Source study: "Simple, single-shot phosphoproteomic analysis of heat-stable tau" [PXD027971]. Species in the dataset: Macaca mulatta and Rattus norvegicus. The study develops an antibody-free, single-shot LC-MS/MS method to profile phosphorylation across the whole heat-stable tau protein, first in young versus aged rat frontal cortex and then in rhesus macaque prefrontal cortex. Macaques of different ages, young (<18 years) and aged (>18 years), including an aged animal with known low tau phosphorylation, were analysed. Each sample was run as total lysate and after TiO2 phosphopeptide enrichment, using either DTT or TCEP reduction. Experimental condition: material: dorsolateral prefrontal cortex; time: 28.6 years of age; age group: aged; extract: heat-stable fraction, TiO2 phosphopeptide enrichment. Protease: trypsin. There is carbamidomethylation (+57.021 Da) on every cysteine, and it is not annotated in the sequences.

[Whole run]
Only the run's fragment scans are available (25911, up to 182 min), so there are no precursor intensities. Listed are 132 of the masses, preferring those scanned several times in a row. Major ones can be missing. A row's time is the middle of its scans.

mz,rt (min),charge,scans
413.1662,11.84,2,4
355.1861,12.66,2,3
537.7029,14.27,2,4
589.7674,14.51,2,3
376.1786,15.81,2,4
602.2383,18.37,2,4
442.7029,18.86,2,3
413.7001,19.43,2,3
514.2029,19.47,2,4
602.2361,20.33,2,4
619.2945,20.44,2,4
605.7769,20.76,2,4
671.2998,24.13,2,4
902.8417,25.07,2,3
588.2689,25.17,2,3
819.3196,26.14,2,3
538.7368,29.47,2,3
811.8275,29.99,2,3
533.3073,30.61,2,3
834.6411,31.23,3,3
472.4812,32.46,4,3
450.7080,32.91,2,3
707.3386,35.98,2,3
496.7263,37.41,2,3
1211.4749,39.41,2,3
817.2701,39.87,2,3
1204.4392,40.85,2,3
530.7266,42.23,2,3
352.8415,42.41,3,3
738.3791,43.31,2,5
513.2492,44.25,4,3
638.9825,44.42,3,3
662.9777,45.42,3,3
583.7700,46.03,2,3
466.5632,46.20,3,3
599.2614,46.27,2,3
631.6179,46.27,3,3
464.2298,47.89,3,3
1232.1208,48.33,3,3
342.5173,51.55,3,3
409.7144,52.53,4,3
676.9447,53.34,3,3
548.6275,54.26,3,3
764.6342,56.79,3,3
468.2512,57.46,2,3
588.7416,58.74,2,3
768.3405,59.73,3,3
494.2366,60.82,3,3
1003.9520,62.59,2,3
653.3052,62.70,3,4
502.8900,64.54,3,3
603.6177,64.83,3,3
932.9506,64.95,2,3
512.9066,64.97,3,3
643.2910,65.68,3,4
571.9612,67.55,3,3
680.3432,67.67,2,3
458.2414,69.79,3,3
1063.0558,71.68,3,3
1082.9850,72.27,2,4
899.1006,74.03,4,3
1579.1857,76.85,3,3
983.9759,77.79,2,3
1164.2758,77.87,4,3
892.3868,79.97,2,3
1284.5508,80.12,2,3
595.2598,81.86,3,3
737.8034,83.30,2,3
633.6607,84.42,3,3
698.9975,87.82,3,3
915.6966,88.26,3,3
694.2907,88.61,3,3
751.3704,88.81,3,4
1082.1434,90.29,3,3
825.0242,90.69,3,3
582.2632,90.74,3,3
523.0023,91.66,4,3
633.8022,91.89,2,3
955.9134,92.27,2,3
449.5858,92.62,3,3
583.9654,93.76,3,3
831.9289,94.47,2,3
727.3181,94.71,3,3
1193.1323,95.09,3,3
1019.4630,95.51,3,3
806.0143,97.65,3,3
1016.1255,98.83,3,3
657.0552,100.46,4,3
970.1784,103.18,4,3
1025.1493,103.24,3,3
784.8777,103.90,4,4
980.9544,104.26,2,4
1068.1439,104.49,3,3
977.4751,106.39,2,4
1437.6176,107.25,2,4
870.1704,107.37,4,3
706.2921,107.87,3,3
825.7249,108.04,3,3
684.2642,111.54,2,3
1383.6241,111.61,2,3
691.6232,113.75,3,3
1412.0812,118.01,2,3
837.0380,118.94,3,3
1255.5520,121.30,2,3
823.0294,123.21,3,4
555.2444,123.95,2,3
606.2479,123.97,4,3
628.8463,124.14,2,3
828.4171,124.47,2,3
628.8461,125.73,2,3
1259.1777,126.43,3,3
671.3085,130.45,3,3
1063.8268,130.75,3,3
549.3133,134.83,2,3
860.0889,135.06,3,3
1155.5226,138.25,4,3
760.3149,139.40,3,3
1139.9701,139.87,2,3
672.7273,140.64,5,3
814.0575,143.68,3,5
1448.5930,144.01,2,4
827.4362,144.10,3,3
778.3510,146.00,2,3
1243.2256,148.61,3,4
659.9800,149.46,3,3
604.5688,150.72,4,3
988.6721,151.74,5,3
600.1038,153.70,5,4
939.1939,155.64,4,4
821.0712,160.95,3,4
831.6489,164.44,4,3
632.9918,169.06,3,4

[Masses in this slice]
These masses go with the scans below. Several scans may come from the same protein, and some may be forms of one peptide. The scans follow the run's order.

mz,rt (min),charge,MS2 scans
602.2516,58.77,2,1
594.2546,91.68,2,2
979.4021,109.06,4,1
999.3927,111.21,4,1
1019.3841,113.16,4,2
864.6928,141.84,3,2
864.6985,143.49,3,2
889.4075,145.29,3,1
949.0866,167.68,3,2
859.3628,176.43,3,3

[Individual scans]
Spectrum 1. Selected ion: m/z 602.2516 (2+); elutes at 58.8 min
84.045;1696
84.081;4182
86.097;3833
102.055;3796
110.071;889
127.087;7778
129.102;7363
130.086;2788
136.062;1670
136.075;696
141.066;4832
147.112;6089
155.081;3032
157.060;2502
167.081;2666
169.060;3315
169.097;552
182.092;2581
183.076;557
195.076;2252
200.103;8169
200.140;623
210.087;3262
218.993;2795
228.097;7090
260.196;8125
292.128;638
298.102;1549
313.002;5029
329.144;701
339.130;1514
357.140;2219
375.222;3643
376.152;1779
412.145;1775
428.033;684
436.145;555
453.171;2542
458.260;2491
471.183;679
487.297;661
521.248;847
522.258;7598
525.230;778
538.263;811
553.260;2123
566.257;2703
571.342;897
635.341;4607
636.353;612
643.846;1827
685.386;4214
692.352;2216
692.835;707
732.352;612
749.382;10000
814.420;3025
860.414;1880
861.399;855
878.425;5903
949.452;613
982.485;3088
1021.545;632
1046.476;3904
Matches:
  SS(+79.97)AENIM(+15.99)DLK (likely)
  S(+79.97)SAENIM(+15.99)DLK (long shot)
These differ only in where the modification sits.
Explained peaks (best match):
84.045;1696 "imm(E-18)"
84.081;4182 "imm(K-17)"
86.097;3833 "imm(L/I)"
102.055;3796 "imm(E)"
110.071;889 "n/a"
127.087;7778 "n/a"
129.102;7363 "y1-18"
130.086;2788 "y1-17"
136.062;1670 "n/a"
136.075;696 "n/a"
141.066;4832 "n/a"
147.112;6089 "y1"
155.081;3032 "n/a"
157.060;2502 "b2-98"
167.081;2666 "n/a"
169.060;3315 "n/a"
169.097;552 "n/a"
182.092;2581 "n/a"
183.076;557 "n/a"
195.076;2252 "n/a"
200.103;8169 "n/a"
200.140;623 "n/a"
210.087;3262 "n/a"
218.993;2795 "n/a"
228.097;7090 "b3-98"
260.196;8125 "y2"
292.128;638 "n/a"
298.102;1549 "n/a"
313.002;5029 "n/a"
329.144;701 "n/a"
339.130;1514 "n/a"
357.140;2219 "b4-98"
375.222;3643 "y3"
376.152;1779 "internal IM(+15.99)D"
412.145;1775 "n/a"
428.033;684 "n/a"
436.145;555 "n/a"
453.171;2542 "n/a"
458.260;2491 "y4-64"
471.183;679 "b5-98"
487.297;661 "n/a"
521.248;847 "n/a"
522.258;7598 "y4"
525.230;778 "n/a"
538.263;811 "n/a"
553.260;2123 "parent-98^2"
566.257;2703 "n/a"
571.342;897 "y5-64"
635.341;4607 "y5"
636.353;612 "n/a"
643.846;1827 "n/a"
685.386;4214 "y6-64"
692.352;2216 "n/a"
692.835;707 "n/a"
732.352;612 "y6-17"
749.382;10000 "y6"
814.420;3025 "n/a"
860.414;1880 "y7-18"
861.399;855 "y7-17"
878.425;5903 "y7"
949.452;613 "n/a"
982.485;3088 "n/a"
1021.545;632 "n/a"
1046.476;3904 "n/a"

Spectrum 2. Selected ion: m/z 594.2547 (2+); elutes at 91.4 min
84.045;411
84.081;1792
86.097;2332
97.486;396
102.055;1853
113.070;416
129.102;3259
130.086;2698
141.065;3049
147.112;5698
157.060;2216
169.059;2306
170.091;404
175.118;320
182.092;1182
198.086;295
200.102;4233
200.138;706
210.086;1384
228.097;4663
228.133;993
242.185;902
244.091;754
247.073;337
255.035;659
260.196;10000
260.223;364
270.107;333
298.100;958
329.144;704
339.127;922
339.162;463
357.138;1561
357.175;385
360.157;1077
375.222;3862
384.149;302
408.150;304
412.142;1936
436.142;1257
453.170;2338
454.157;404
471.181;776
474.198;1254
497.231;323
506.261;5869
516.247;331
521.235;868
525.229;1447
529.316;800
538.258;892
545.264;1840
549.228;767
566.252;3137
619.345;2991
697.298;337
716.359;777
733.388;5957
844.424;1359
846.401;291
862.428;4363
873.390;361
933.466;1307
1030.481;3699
Matches:
  SS(+79.97)AENIMDLK (likely)
  S(+79.97)SAENIMDLK (long shot)
These differ only in where the modification sits.
Explained peaks (best match):
84.045;411 "imm(E-18)"
84.081;1792 "imm(K-17)"
86.097;2332 "imm(L/I)"
97.486;396 "n/a"
102.055;1853 "imm(E)"
113.070;416 "n/a"
129.102;3259 "y1-18"
130.086;2698 "y1-17"
141.065;3049 "n/a"
147.112;5698 "y1"
157.060;2216 "b2-98"
169.059;2306 "n/a"
170.091;404 "n/a"
175.118;320 "n/a"
182.092;1182 "n/a"
198.086;295 "n/a"
200.102;4233 "n/a"
200.138;706 "internal NI-28"
210.086;1384 "n/a"
228.097;4663 "b3-98"
228.133;993 "internal NI"
242.185;902 "y2-18"
244.091;754 "internal EN"
247.073;337 "internal MD"
255.035;659 "b2"
260.196;10000 "y2"
260.223;364 "n/a"
270.107;333 "n/a"
298.100;958 "n/a"
329.144;704 "n/a"
339.127;922 "n/a"
339.162;463 "internal ENI-18"
357.138;1561 "b4-98"
357.175;385 "internal ENI"
360.157;1077 "internal IMD"
375.222;3862 "y3"
384.149;302 "n/a"
408.150;304 "n/a"
412.142;1936 "n/a"
436.142;1257 "n/a"
453.170;2338 "n/a"
454.157;404 "n/a"
471.181;776 "b5-98"
474.198;1254 "internal NIMD"
497.231;323 "n/a"
506.261;5869 "y4"
516.247;331 "n/a"
521.235;868 "n/a"
525.229;1447 "n/a"
529.316;800 "n/a"
538.258;892 "n/a"
545.264;1840 "parent-98^2"
549.228;767 "n/a"
566.252;3137 "n/a"
619.345;2991 "y5"
697.298;337 "n/a"
716.359;777 "y6-17"
733.388;5957 "y6"
844.424;1359 "y7-18"
846.401;291 "n/a"
862.428;4363 "y7"
873.390;361 "n/a"
933.466;1307 "y8"
1030.481;3699 "n/a"

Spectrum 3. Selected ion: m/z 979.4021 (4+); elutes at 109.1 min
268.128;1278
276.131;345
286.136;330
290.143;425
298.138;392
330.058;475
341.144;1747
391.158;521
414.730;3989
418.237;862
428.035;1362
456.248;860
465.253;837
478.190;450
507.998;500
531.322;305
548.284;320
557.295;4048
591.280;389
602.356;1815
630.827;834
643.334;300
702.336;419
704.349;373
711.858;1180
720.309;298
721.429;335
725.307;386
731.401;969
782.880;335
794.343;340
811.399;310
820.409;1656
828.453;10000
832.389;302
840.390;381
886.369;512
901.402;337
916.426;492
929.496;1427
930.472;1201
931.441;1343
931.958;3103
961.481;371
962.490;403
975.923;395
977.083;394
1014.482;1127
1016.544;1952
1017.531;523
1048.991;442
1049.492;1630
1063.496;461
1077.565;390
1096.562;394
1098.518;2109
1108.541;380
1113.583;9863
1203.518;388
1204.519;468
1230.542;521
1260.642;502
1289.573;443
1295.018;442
Matches:
  GFADSLEQTNHEKDS(+79.97)ESS(+79.97)NDDTSFPSTPEAIKDR (long shot)
  GFADSLEQTNHEKDSES(+79.97)S(+79.97)NDDTSFPSTPEAIKDR (long shot)
  GFADSLEQTNHEKDS(+79.97)ESSNDDTS(+79.97)FPSTPEAIKDR (long shot)
  GFADSLEQTNHEKDS(+79.97)ES(+79.97)SNDDTSFPSTPEAIKDR (long shot)
These differ only in where the modification sits.
Explained peaks (best match):
268.128;1278 "internal PST-18"
276.131;345 "b3"
286.136;330 "internal PST"
290.143;425 "y2"
298.138;392 "internal PEA"
330.058;475 "n/a"
341.144;1747 "n/a"
391.158;521 "b4"
414.730;3989 "y7^2"
418.237;862 "y3"
428.035;1362 "n/a"
456.248;860 "y8-18^2"
465.253;837 "y8^2"
478.190;450 "b5"
507.998;500 "n/a"
531.322;305 "y4"
548.284;320 "y10-18^2"
557.295;4048 "y10^2"
591.280;389 "b6"
602.356;1815 "y5"
630.827;834 "y11^2"
643.334;300 "n/a"
702.336;419 "n/a"
704.349;373 "n/a"
711.858;1180 "n/a"
720.309;298 "b7"
721.429;335 "n/a"
725.307;386 "n/a"
731.401;969 "y6"
782.880;335 "n/a"
794.343;340 "n/a"
811.399;310 "n/a"
820.409;1656 "n/a"
828.453;10000 "y7"
832.389;302 "n/a"
840.390;381 "n/a"
886.369;512 "n/a"
901.402;337 "n/a"
916.426;492 "n/a"
929.496;1427 "y8"
930.472;1201 "n/a"
931.441;1343 "n/a"
931.958;3103 "n/a"
961.481;371 "n/a"
962.490;403 "n/a"
975.923;395 "n/a"
977.083;394 "n/a"
1014.482;1127 "n/a"
1016.544;1952 "n/a"
1017.531;523 "n/a"
1048.991;442 "n/a"
1049.492;1630 "n/a"
1063.496;461 "n/a"
1077.565;390 "n/a"
1096.562;394 "y10-17"
1098.518;2109 "n/a"
1108.541;380 "n/a"
1113.583;9863 "y10"
1203.518;388 "n/a"
1204.519;468 "n/a"
1230.542;521 "n/a"
1260.642;502 "y11"
1289.573;443 "n/a"
1295.018;442 "n/a"

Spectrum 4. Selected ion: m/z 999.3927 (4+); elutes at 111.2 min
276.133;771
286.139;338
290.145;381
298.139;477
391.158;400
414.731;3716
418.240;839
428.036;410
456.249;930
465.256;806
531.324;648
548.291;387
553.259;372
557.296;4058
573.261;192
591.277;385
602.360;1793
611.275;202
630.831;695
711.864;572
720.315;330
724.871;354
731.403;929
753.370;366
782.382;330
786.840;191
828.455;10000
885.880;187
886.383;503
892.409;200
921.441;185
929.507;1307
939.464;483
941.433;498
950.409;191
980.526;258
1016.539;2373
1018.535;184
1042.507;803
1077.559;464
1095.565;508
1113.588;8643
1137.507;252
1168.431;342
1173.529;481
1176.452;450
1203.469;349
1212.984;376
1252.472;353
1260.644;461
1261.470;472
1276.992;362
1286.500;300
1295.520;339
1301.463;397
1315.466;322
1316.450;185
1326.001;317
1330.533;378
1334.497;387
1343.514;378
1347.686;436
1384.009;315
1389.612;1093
Matches: unassigned

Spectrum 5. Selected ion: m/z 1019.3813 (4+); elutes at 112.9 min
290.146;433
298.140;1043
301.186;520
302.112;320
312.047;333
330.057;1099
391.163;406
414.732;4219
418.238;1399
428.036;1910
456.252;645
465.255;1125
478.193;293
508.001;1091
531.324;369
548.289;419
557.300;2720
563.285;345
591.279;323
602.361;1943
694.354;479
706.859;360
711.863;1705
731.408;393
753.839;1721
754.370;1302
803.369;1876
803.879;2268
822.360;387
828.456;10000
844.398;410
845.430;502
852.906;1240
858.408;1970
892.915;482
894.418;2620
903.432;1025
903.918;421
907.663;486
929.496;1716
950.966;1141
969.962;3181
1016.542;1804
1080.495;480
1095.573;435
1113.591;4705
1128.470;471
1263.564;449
Matches:
  GFADSLEQTNHEKDS(+79.97)ES(+79.97)S(+79.97)NDDTS(+79.97)FPSTPEAIKDR (long shot)
  GFADSLEQT(+79.97)NHEKDS(+79.97)ESS(+79.97)NDDTS(+79.97)FPSTPEAIKDR (long shot)
  GFADSLEQT(+79.97)NHEKDS(+79.97)ES(+79.97)SNDDTS(+79.97)FPSTPEAIKDR (long shot)
  GFADSLEQT(+79.97)NHEKDSES(+79.97)S(+79.97)NDDTS(+79.97)FPSTPEAIKDR (long shot)
These differ only in where the modification sits.
Explained peaks (best match):
290.146;433 "y2"
298.140;1043 "internal PEA"
301.186;520 "n/a"
302.112;320 "n/a"
312.047;333 "n/a"
330.057;1099 "n/a"
391.163;406 "b4"
414.732;4219 "y7^2"
418.238;1399 "y3"
428.036;1910 "n/a"
456.252;645 "y8-18^2"
465.255;1125 "y8^2"
478.193;293 "b5"
508.001;1091 "n/a"
531.324;369 "y4"
548.289;419 "y10-18^2"
557.300;2720 "y10^2"
563.285;345 "a6"
591.279;323 "b6"
602.361;1943 "y5"
694.354;479 "n/a"
706.859;360 "n/a"
711.863;1705 "n/a"
731.408;393 "y6"
753.839;1721 "n/a"
754.370;1302 "n/a"
803.369;1876 "n/a"
803.879;2268 "n/a"
822.360;387 "y14^2"
828.456;10000 "y7"
844.398;410 "n/a"
845.430;502 "n/a"
852.906;1240 "n/a"
858.408;1970 "n/a"
892.915;482 "n/a"
894.418;2620 "n/a"
903.432;1025 "n/a"
903.918;421 "n/a"
907.663;486 "n/a"
929.496;1716 "y8"
950.966;1141 "n/a"
969.962;3181 "n/a"
1016.542;1804 "y9"
1080.495;480 "n/a"
1095.573;435 "y10-18"
1113.591;4705 "y10"
1128.470;471 "n/a"
1263.564;449 "n/a"

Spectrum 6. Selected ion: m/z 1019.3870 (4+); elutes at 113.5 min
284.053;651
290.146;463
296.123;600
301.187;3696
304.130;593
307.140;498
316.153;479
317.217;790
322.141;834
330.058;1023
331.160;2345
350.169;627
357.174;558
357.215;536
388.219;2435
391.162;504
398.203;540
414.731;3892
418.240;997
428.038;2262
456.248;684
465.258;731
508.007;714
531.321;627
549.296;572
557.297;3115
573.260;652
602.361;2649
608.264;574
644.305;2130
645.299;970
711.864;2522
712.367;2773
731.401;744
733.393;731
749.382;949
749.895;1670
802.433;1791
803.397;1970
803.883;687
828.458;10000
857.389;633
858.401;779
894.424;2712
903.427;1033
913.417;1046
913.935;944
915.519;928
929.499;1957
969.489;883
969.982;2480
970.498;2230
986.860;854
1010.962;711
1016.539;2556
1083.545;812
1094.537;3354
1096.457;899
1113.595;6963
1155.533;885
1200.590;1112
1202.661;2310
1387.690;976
Matches:
  GFADS(+79.97)LEQTNHEKDS(+79.97)ES(+79.97)S(+79.97)NDDTSFPSTPEAIKDR (long shot)
  GFADS(+79.97)LEQTNHEKDSES(+79.97)S(+79.97)NDDTS(+79.97)FPSTPEAIKDR (long shot)
  GFADS(+79.97)LEQTNHEKDS(+79.97)ESS(+79.97)NDDTS(+79.97)FPSTPEAIKDR (long shot)
  GFADS(+79.97)LEQTNHEKDS(+79.97)ES(+79.97)SNDDTS(+79.97)FPSTPEAIKDR (long shot)
These differ only in where the modification sits.
Explained peaks (best match):
284.053;651 "n/a"
290.146;463 "y2"
296.123;600 "n/a"
301.187;3696 "n/a"
304.130;593 "n/a"
307.140;498 "n/a"
316.153;479 "n/a"
317.217;790 "n/a"
322.141;834 "n/a"
330.058;1023 "n/a"
331.160;2345 "n/a"
350.169;627 "n/a"
357.174;558 "n/a"
357.215;536 "internal IKD"
388.219;2435 "n/a"
391.162;504 "b4"
398.203;540 "n/a"
414.731;3892 "y7^2"
418.240;997 "y3"
428.038;2262 "n/a"
456.248;684 "y8-18^2"
465.258;731 "y8^2"
508.007;714 "n/a"
531.321;627 "y4"
549.296;572 "n/a"
557.297;3115 "y10^2"
573.260;652 "b6-98"
602.361;2649 "y5"
608.264;574 "n/a"
644.305;2130 "n/a"
645.299;970 "n/a"
711.864;2522 "n/a"
712.367;2773 "n/a"
731.401;744 "y6"
733.393;731 "n/a"
749.382;949 "n/a"
749.895;1670 "n/a"
802.433;1791 "n/a"
803.397;1970 "n/a"
803.883;687 "n/a"
828.458;10000 "y7"
857.389;633 "n/a"
858.401;779 "n/a"
894.424;2712 "n/a"
903.427;1033 "n/a"
913.417;1046 "n/a"
913.935;944 "n/a"
915.519;928 "n/a"
929.499;1957 "y8"
969.489;883 "n/a"
969.982;2480 "n/a"
970.498;2230 "n/a"
986.860;854 "n/a"
1010.962;711 "n/a"
1016.539;2556 "y9"
1083.545;812 "n/a"
1094.537;3354 "n/a"
1096.457;899 "n/a"
1113.595;6963 "y10"
1155.533;885 "n/a"
1200.590;1112 "n/a"
1202.661;2310 "n/a"
1387.690;976 "n/a"

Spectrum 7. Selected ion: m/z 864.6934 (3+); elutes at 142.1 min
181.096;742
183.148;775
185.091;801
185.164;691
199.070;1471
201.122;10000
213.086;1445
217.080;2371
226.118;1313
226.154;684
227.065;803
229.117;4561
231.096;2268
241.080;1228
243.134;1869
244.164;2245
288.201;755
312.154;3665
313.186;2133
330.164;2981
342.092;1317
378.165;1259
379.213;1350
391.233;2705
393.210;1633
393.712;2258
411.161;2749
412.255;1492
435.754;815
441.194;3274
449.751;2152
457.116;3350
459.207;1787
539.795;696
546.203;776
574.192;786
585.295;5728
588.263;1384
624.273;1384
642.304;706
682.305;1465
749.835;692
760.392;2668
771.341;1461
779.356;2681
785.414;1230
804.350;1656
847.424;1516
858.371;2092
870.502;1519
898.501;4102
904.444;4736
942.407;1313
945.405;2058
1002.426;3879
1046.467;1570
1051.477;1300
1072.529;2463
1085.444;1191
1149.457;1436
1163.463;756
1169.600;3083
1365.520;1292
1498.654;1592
Matches:
  DLTEFSELEYSEM(+15.99)GSSFNVS(+79.97)PK (near certain)
Explained peaks:
181.096;742 "n/a"
183.148;775 "n/a"
185.091;801 "n/a"
185.164;691 "n/a"
199.070;1471 "internal SE-18"
201.122;10000 "a2"
213.086;1445 "internal TE-18"
217.080;2371 "internal SE"
226.118;1313 "n/a"
226.154;684 "y2-18"
227.065;803 "n/a"
229.117;4561 "b2"
231.096;2268 "internal TE"
241.080;1228 "n/a"
243.134;1869 "internal EL"
244.164;2245 "y2"
288.201;755 "n/a"
312.154;3665 "b3-18"
313.186;2133 "y3-98"
330.164;2981 "b3"
342.092;1317 "n/a"
378.165;1259 "internal TEF"
379.213;1350 "n/a"
391.233;2705 "n/a"
393.210;1633 "n/a"
393.712;2258 "n/a"
411.161;2749 "y3"
412.255;1492 "y4-98"
435.754;815 "n/a"
441.194;3274 "b4-18"
449.751;2152 "n/a"
457.116;3350 "n/a"
459.207;1787 "b4"
539.795;696 "n/a"
546.203;776 "n/a"
574.192;786 "n/a"
585.295;5728 "n/a"
588.263;1384 "b5-18"
624.273;1384 "y5"
642.304;706 "n/a"
682.305;1465 "n/a"
749.835;692 "n/a"
760.392;2668 "y7-98"
771.341;1461 "y6"
779.356;2681 "n/a"
785.414;1230 "n/a"
804.350;1656 "n/a"
847.424;1516 "y8-98"
858.371;2092 "y7"
870.502;1519 "n/a"
898.501;4102 "n/a"
904.444;4736 "y9-98"
942.407;1313 "n/a"
945.405;2058 "y8"
1002.426;3879 "y9"
1046.467;1570 "b9-18"
1051.477;1300 "y10-98"
1072.529;2463 "n/a"
1085.444;1191 "n/a"
1149.457;1436 "y10"
1163.463;756 "n/a"
1169.600;3083 "n/a"
1365.520;1292 "y12"
1498.654;1592 "n/a"

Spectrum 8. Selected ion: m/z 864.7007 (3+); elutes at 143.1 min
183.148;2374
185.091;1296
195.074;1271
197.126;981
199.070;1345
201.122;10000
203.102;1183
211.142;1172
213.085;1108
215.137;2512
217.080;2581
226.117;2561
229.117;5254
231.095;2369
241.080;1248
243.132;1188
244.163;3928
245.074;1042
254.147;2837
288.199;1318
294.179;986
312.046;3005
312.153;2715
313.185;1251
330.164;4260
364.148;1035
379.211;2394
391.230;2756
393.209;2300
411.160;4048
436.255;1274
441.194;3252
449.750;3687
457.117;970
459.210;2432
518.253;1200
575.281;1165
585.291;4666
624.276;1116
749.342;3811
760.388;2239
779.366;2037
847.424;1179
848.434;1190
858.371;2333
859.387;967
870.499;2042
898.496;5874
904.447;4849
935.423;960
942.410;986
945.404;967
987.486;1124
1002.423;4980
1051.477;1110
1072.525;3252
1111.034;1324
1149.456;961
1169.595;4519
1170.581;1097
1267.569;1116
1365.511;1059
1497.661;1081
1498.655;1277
Same precursor as scan 7. The peaks in common include that scan's b4, y2, y3, y5, y7, y8, y9 and y10.
Matches:
  DLTEFSELEYSEM(+15.99)GSSFNVS(+79.97)PK (near certain)
Explained peaks:
183.148;2374 "n/a"
185.091;1296 "n/a"
195.074;1271 "n/a"
197.126;981 "internal LT-18"
199.070;1345 "internal SE-18"
201.122;10000 "a2"
203.102;1183 "internal TE-28"
211.142;1172 "n/a"
213.085;1108 "internal TE-18"
215.137;2512 "internal LT"
217.080;2581 "internal SE"
226.117;2561 "n/a"
229.117;5254 "b2"
231.095;2369 "internal TE"
241.080;1248 "n/a"
243.132;1188 "internal EL"
244.163;3928 "y2"
245.074;1042 "n/a"
254.147;2837 "n/a"
288.199;1318 "n/a"
294.179;986 "n/a"
312.046;3005 "n/a"
312.153;2715 "b3-18"
313.185;1251 "y3-98"
330.164;4260 "b3"
364.148;1035 "internal EFS"
379.211;2394 "n/a"
391.230;2756 "n/a"
393.209;2300 "n/a"
411.160;4048 "y3"
436.255;1274 "n/a"
441.194;3252 "b4-18"
449.750;3687 "n/a"
457.117;970 "n/a"
459.210;2432 "b4"
518.253;1200 "n/a"
575.281;1165 "n/a"
585.291;4666 "n/a"
624.276;1116 "y5"
749.342;3811 "n/a"
760.388;2239 "y7-98"
779.366;2037 "n/a"
847.424;1179 "y8-98"
848.434;1190 "y8-98+i"
858.371;2333 "y7"
859.387;967 "n/a"
870.499;2042 "n/a"
898.496;5874 "n/a"
904.447;4849 "y9-98"
935.423;960 "b8"
942.410;986 "n/a"
945.404;967 "y8"
987.486;1124 "n/a"
1002.423;4980 "y9"
1051.477;1110 "y10-98"
1072.525;3252 "n/a"
1111.034;1324 "n/a"
1149.456;961 "y10"
1169.595;4519 "n/a"
1170.581;1097 "n/a"
1267.569;1116 "y12-98"
1365.511;1059 "n/a"
1497.661;1081 "n/a"
1498.655;1277 "n/a"

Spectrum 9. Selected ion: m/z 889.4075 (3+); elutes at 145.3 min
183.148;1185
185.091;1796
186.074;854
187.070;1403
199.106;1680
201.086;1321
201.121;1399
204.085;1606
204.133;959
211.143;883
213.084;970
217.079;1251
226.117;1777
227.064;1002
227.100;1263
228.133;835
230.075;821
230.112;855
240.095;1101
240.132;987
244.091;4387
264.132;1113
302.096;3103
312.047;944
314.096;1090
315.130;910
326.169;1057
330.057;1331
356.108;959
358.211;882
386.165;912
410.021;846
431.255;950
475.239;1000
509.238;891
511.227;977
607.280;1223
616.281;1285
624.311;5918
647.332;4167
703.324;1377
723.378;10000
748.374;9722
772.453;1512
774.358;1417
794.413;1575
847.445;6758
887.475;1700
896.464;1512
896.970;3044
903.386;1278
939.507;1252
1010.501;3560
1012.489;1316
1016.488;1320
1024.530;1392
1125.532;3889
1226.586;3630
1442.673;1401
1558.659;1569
Matches:
  TS(+79.97)NPFLVAAQDSETDYVTTDNLGK (toss-up)
  T(+79.97)SNPFLVAAQDSETDYVTTDNLGK (long shot)
  TSNPFLVAAQDS(+79.97)ETDYVTTDNLGK (long shot)
These differ only in where the modification sits.
Explained peaks (best match):
183.148;1185 "n/a"
185.091;1796 "n/a"
186.074;854 "n/a"
187.070;1403 "n/a"
199.106;1680 "n/a"
201.086;1321 "n/a"
201.121;1399 "n/a"
204.085;1606 "n/a"
204.133;959 "y2"
211.143;883 "n/a"
213.084;970 "n/a"
217.079;1251 "n/a"
226.117;1777 "n/a"
227.064;1002 "n/a"
227.100;1263 "n/a"
228.133;835 "n/a"
230.075;821 "n/a"
230.112;855 "n/a"
240.095;1101 "n/a"
240.132;987 "n/a"
244.091;4387 "n/a"
264.132;1113 "n/a"
302.096;3103 "n/a"
312.047;944 "n/a"
314.096;1090 "n/a"
315.130;910 "n/a"
326.169;1057 "n/a"
330.057;1331 "n/a"
356.108;959 "n/a"
358.211;882 "internal PFL"
386.165;912 "internal AAQD"
410.021;846 "n/a"
431.255;950 "y4"
475.239;1000 "n/a"
509.238;891 "n/a"
511.227;977 "n/a"
607.280;1223 "n/a"
616.281;1285 "n/a"
624.311;5918 "n/a"
647.332;4167 "y6"
703.324;1377 "n/a"
723.378;10000 "n/a"
748.374;9722 "y7"
772.453;1512 "n/a"
774.358;1417 "n/a"
794.413;1575 "n/a"
847.445;6758 "y8"
887.475;1700 "n/a"
896.464;1512 "n/a"
896.970;3044 "n/a"
903.386;1278 "n/a"
939.507;1252 "n/a"
1010.501;3560 "y9"
1012.489;1316 "n/a"
1016.488;1320 "n/a"
1024.530;1392 "n/a"
1125.532;3889 "y10"
1226.586;3630 "y11"
1442.673;1401 "y13"
1558.659;1569 "b15-98"

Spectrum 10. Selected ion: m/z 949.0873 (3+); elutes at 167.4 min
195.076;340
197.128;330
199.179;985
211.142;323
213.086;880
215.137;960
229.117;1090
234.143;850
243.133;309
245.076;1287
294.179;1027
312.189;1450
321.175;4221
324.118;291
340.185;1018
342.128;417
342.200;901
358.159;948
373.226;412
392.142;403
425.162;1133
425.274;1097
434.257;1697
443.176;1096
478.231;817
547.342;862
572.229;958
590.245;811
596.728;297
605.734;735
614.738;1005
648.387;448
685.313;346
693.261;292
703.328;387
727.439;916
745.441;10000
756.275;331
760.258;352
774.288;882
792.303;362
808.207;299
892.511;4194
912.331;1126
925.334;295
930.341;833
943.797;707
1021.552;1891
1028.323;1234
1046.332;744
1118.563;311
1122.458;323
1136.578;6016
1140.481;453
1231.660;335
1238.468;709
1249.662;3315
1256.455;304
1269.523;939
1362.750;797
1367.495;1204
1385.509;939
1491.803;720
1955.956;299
Matches:
  ETETFS(+79.97)DSS(+79.97)PIEIIDEFPTLISSK (long shot)
  ETETFSDS(+79.97)S(+79.97)PIEIIDEFPTLISSK (long shot)
  ETET(+79.97)FSDSS(+79.97)PIEIIDEFPTLISSK (long shot)
  ET(+79.97)ETFSDSS(+79.97)PIEIIDEFPTLISSK (long shot)
These differ only in where the modification sits.
Explained peaks (best match):
195.076;340 "n/a"
197.128;330 "internal TL-18"
199.179;985 "n/a"
211.142;323 "internal PI"
213.086;880 "b2-18"
215.137;960 "internal TL"
229.117;1090 "internal ID"
234.143;850 "y2"
243.133;309 "internal IE"
245.076;1287 "internal DE"
294.179;1027 "internal PTL-18"
312.189;1450 "internal PTL"
321.175;4221 "y3"
324.118;291 "n/a"
340.185;1018 "internal PIE"
342.128;417 "b3-18"
342.200;901 "internal IID"
358.159;948 "internal IDE"
373.226;412 "y7^2"
392.142;403 "internal DEF"
425.162;1133 "n/a"
425.274;1097 "internal PTLI"
434.257;1697 "y4"
443.176;1096 "b4-18"
478.231;817 "n/a"
547.342;862 "y5"
572.229;958 "n/a"
590.245;811 "b5-18"
596.728;297 "n/a"
605.734;735 "n/a"
614.738;1005 "n/a"
648.387;448 "y6"
685.313;346 "n/a"
693.261;292 "n/a"
703.328;387 "n/a"
727.439;916 "y7-18"
745.441;10000 "y7"
756.275;331 "n/a"
760.258;352 "n/a"
774.288;882 "n/a"
792.303;362 "b7-98"
808.207;299 "n/a"
892.511;4194 "y8"
912.331;1126 "n/a"
925.334;295 "n/a"
930.341;833 "n/a"
943.797;707 "n/a"
1021.552;1891 "y9"
1028.323;1234 "n/a"
1046.332;744 "b9-98"
1118.563;311 "y10-18"
1122.458;323 "n/a"
1136.578;6016 "y10"
1140.481;453 "n/a"
1231.660;335 "y11-18"
1238.468;709 "n/a"
1249.662;3315 "y11"
1256.455;304 "b11-98"
1269.523;939 "n/a"
1362.750;797 "y12"
1367.495;1204 "n/a"
1385.509;939 "b12-98"
1491.803;720 "y13"
1955.956;299 "y17"

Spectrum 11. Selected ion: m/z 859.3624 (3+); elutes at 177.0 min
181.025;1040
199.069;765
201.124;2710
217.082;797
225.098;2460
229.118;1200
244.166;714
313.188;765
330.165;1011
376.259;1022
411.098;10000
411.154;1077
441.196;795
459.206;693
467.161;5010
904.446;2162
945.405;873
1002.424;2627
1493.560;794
Against scan 7, this peptide measures about 15.99 Da lighter. Shared peaks include scan 7's b2, b3, b4, y2, y8 and y9.
Matches:
  DLTEFSELEYSEMGSSFNVS(+79.97)PK (very likely)
Explained peaks:
181.025;1040 "n/a"
199.069;765 "n/a"
201.124;2710 "a2"
217.082;797 "n/a"
225.098;2460 "n/a"
229.118;1200 "b2"
244.166;714 "y2"
313.188;765 "y3-98"
330.165;1011 "b3"
376.259;1022 "n/a"
411.098;10000 "n/a"
411.154;1077 "n/a"
441.196;795 "b4-18"
459.206;693 "b4"
467.161;5010 "n/a"
904.446;2162 "y9-98"
945.405;873 "y8"
1002.424;2627 "y9"
1493.560;794 "n/a"

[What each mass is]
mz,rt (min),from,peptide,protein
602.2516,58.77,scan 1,SS(+79.97)AENIM(+15.99)DLK (site uncertain),RTN4
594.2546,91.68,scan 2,SS(+79.97)AENIMDLK (site uncertain),RTN4
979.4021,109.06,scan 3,GFADSLEQTNHEKDS(+79.97)ESS(+79.97)NDDTSFPSTPEAIKDR (only a guess),"RTN4, if the peptide is right"
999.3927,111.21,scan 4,unknown,-
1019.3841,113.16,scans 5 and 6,GFADSLEQTNHEKDS(+79.97)ES(+79.97)S(+79.97)NDDTS(+79.97)FPSTPEAIKDR (only a guess),"RTN4, if the peptide is right"
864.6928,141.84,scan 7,DLTEFSELEYSEM(+15.99)GSSFNVS(+79.97)PK,RTN4
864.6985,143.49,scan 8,DLTEFSELEYSEM(+15.99)GSSFNVS(+79.97)PK,RTN4
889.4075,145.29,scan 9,TS(+79.97)NPFLVAAQDSETDYVTTDNLGK (site uncertain),RTN4
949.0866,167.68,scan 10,ETETFS(+79.97)DSS(+79.97)PIEIIDEFPTLISSK (only a guess),"RTN4, if the peptide is right"
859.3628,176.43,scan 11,DLTEFSELEYSEMGSSFNVS(+79.97)PK,RTN4

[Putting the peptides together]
- Scans 1, 2, 7, 8, 9 and 11: 3 peptides of Reticulon (RTN4, F6UZQ6). These scans cover residues 202-211, 289-310 and 515-538 of its 1193 residues. Scans 3, 5, 6 and 10 may belong here too.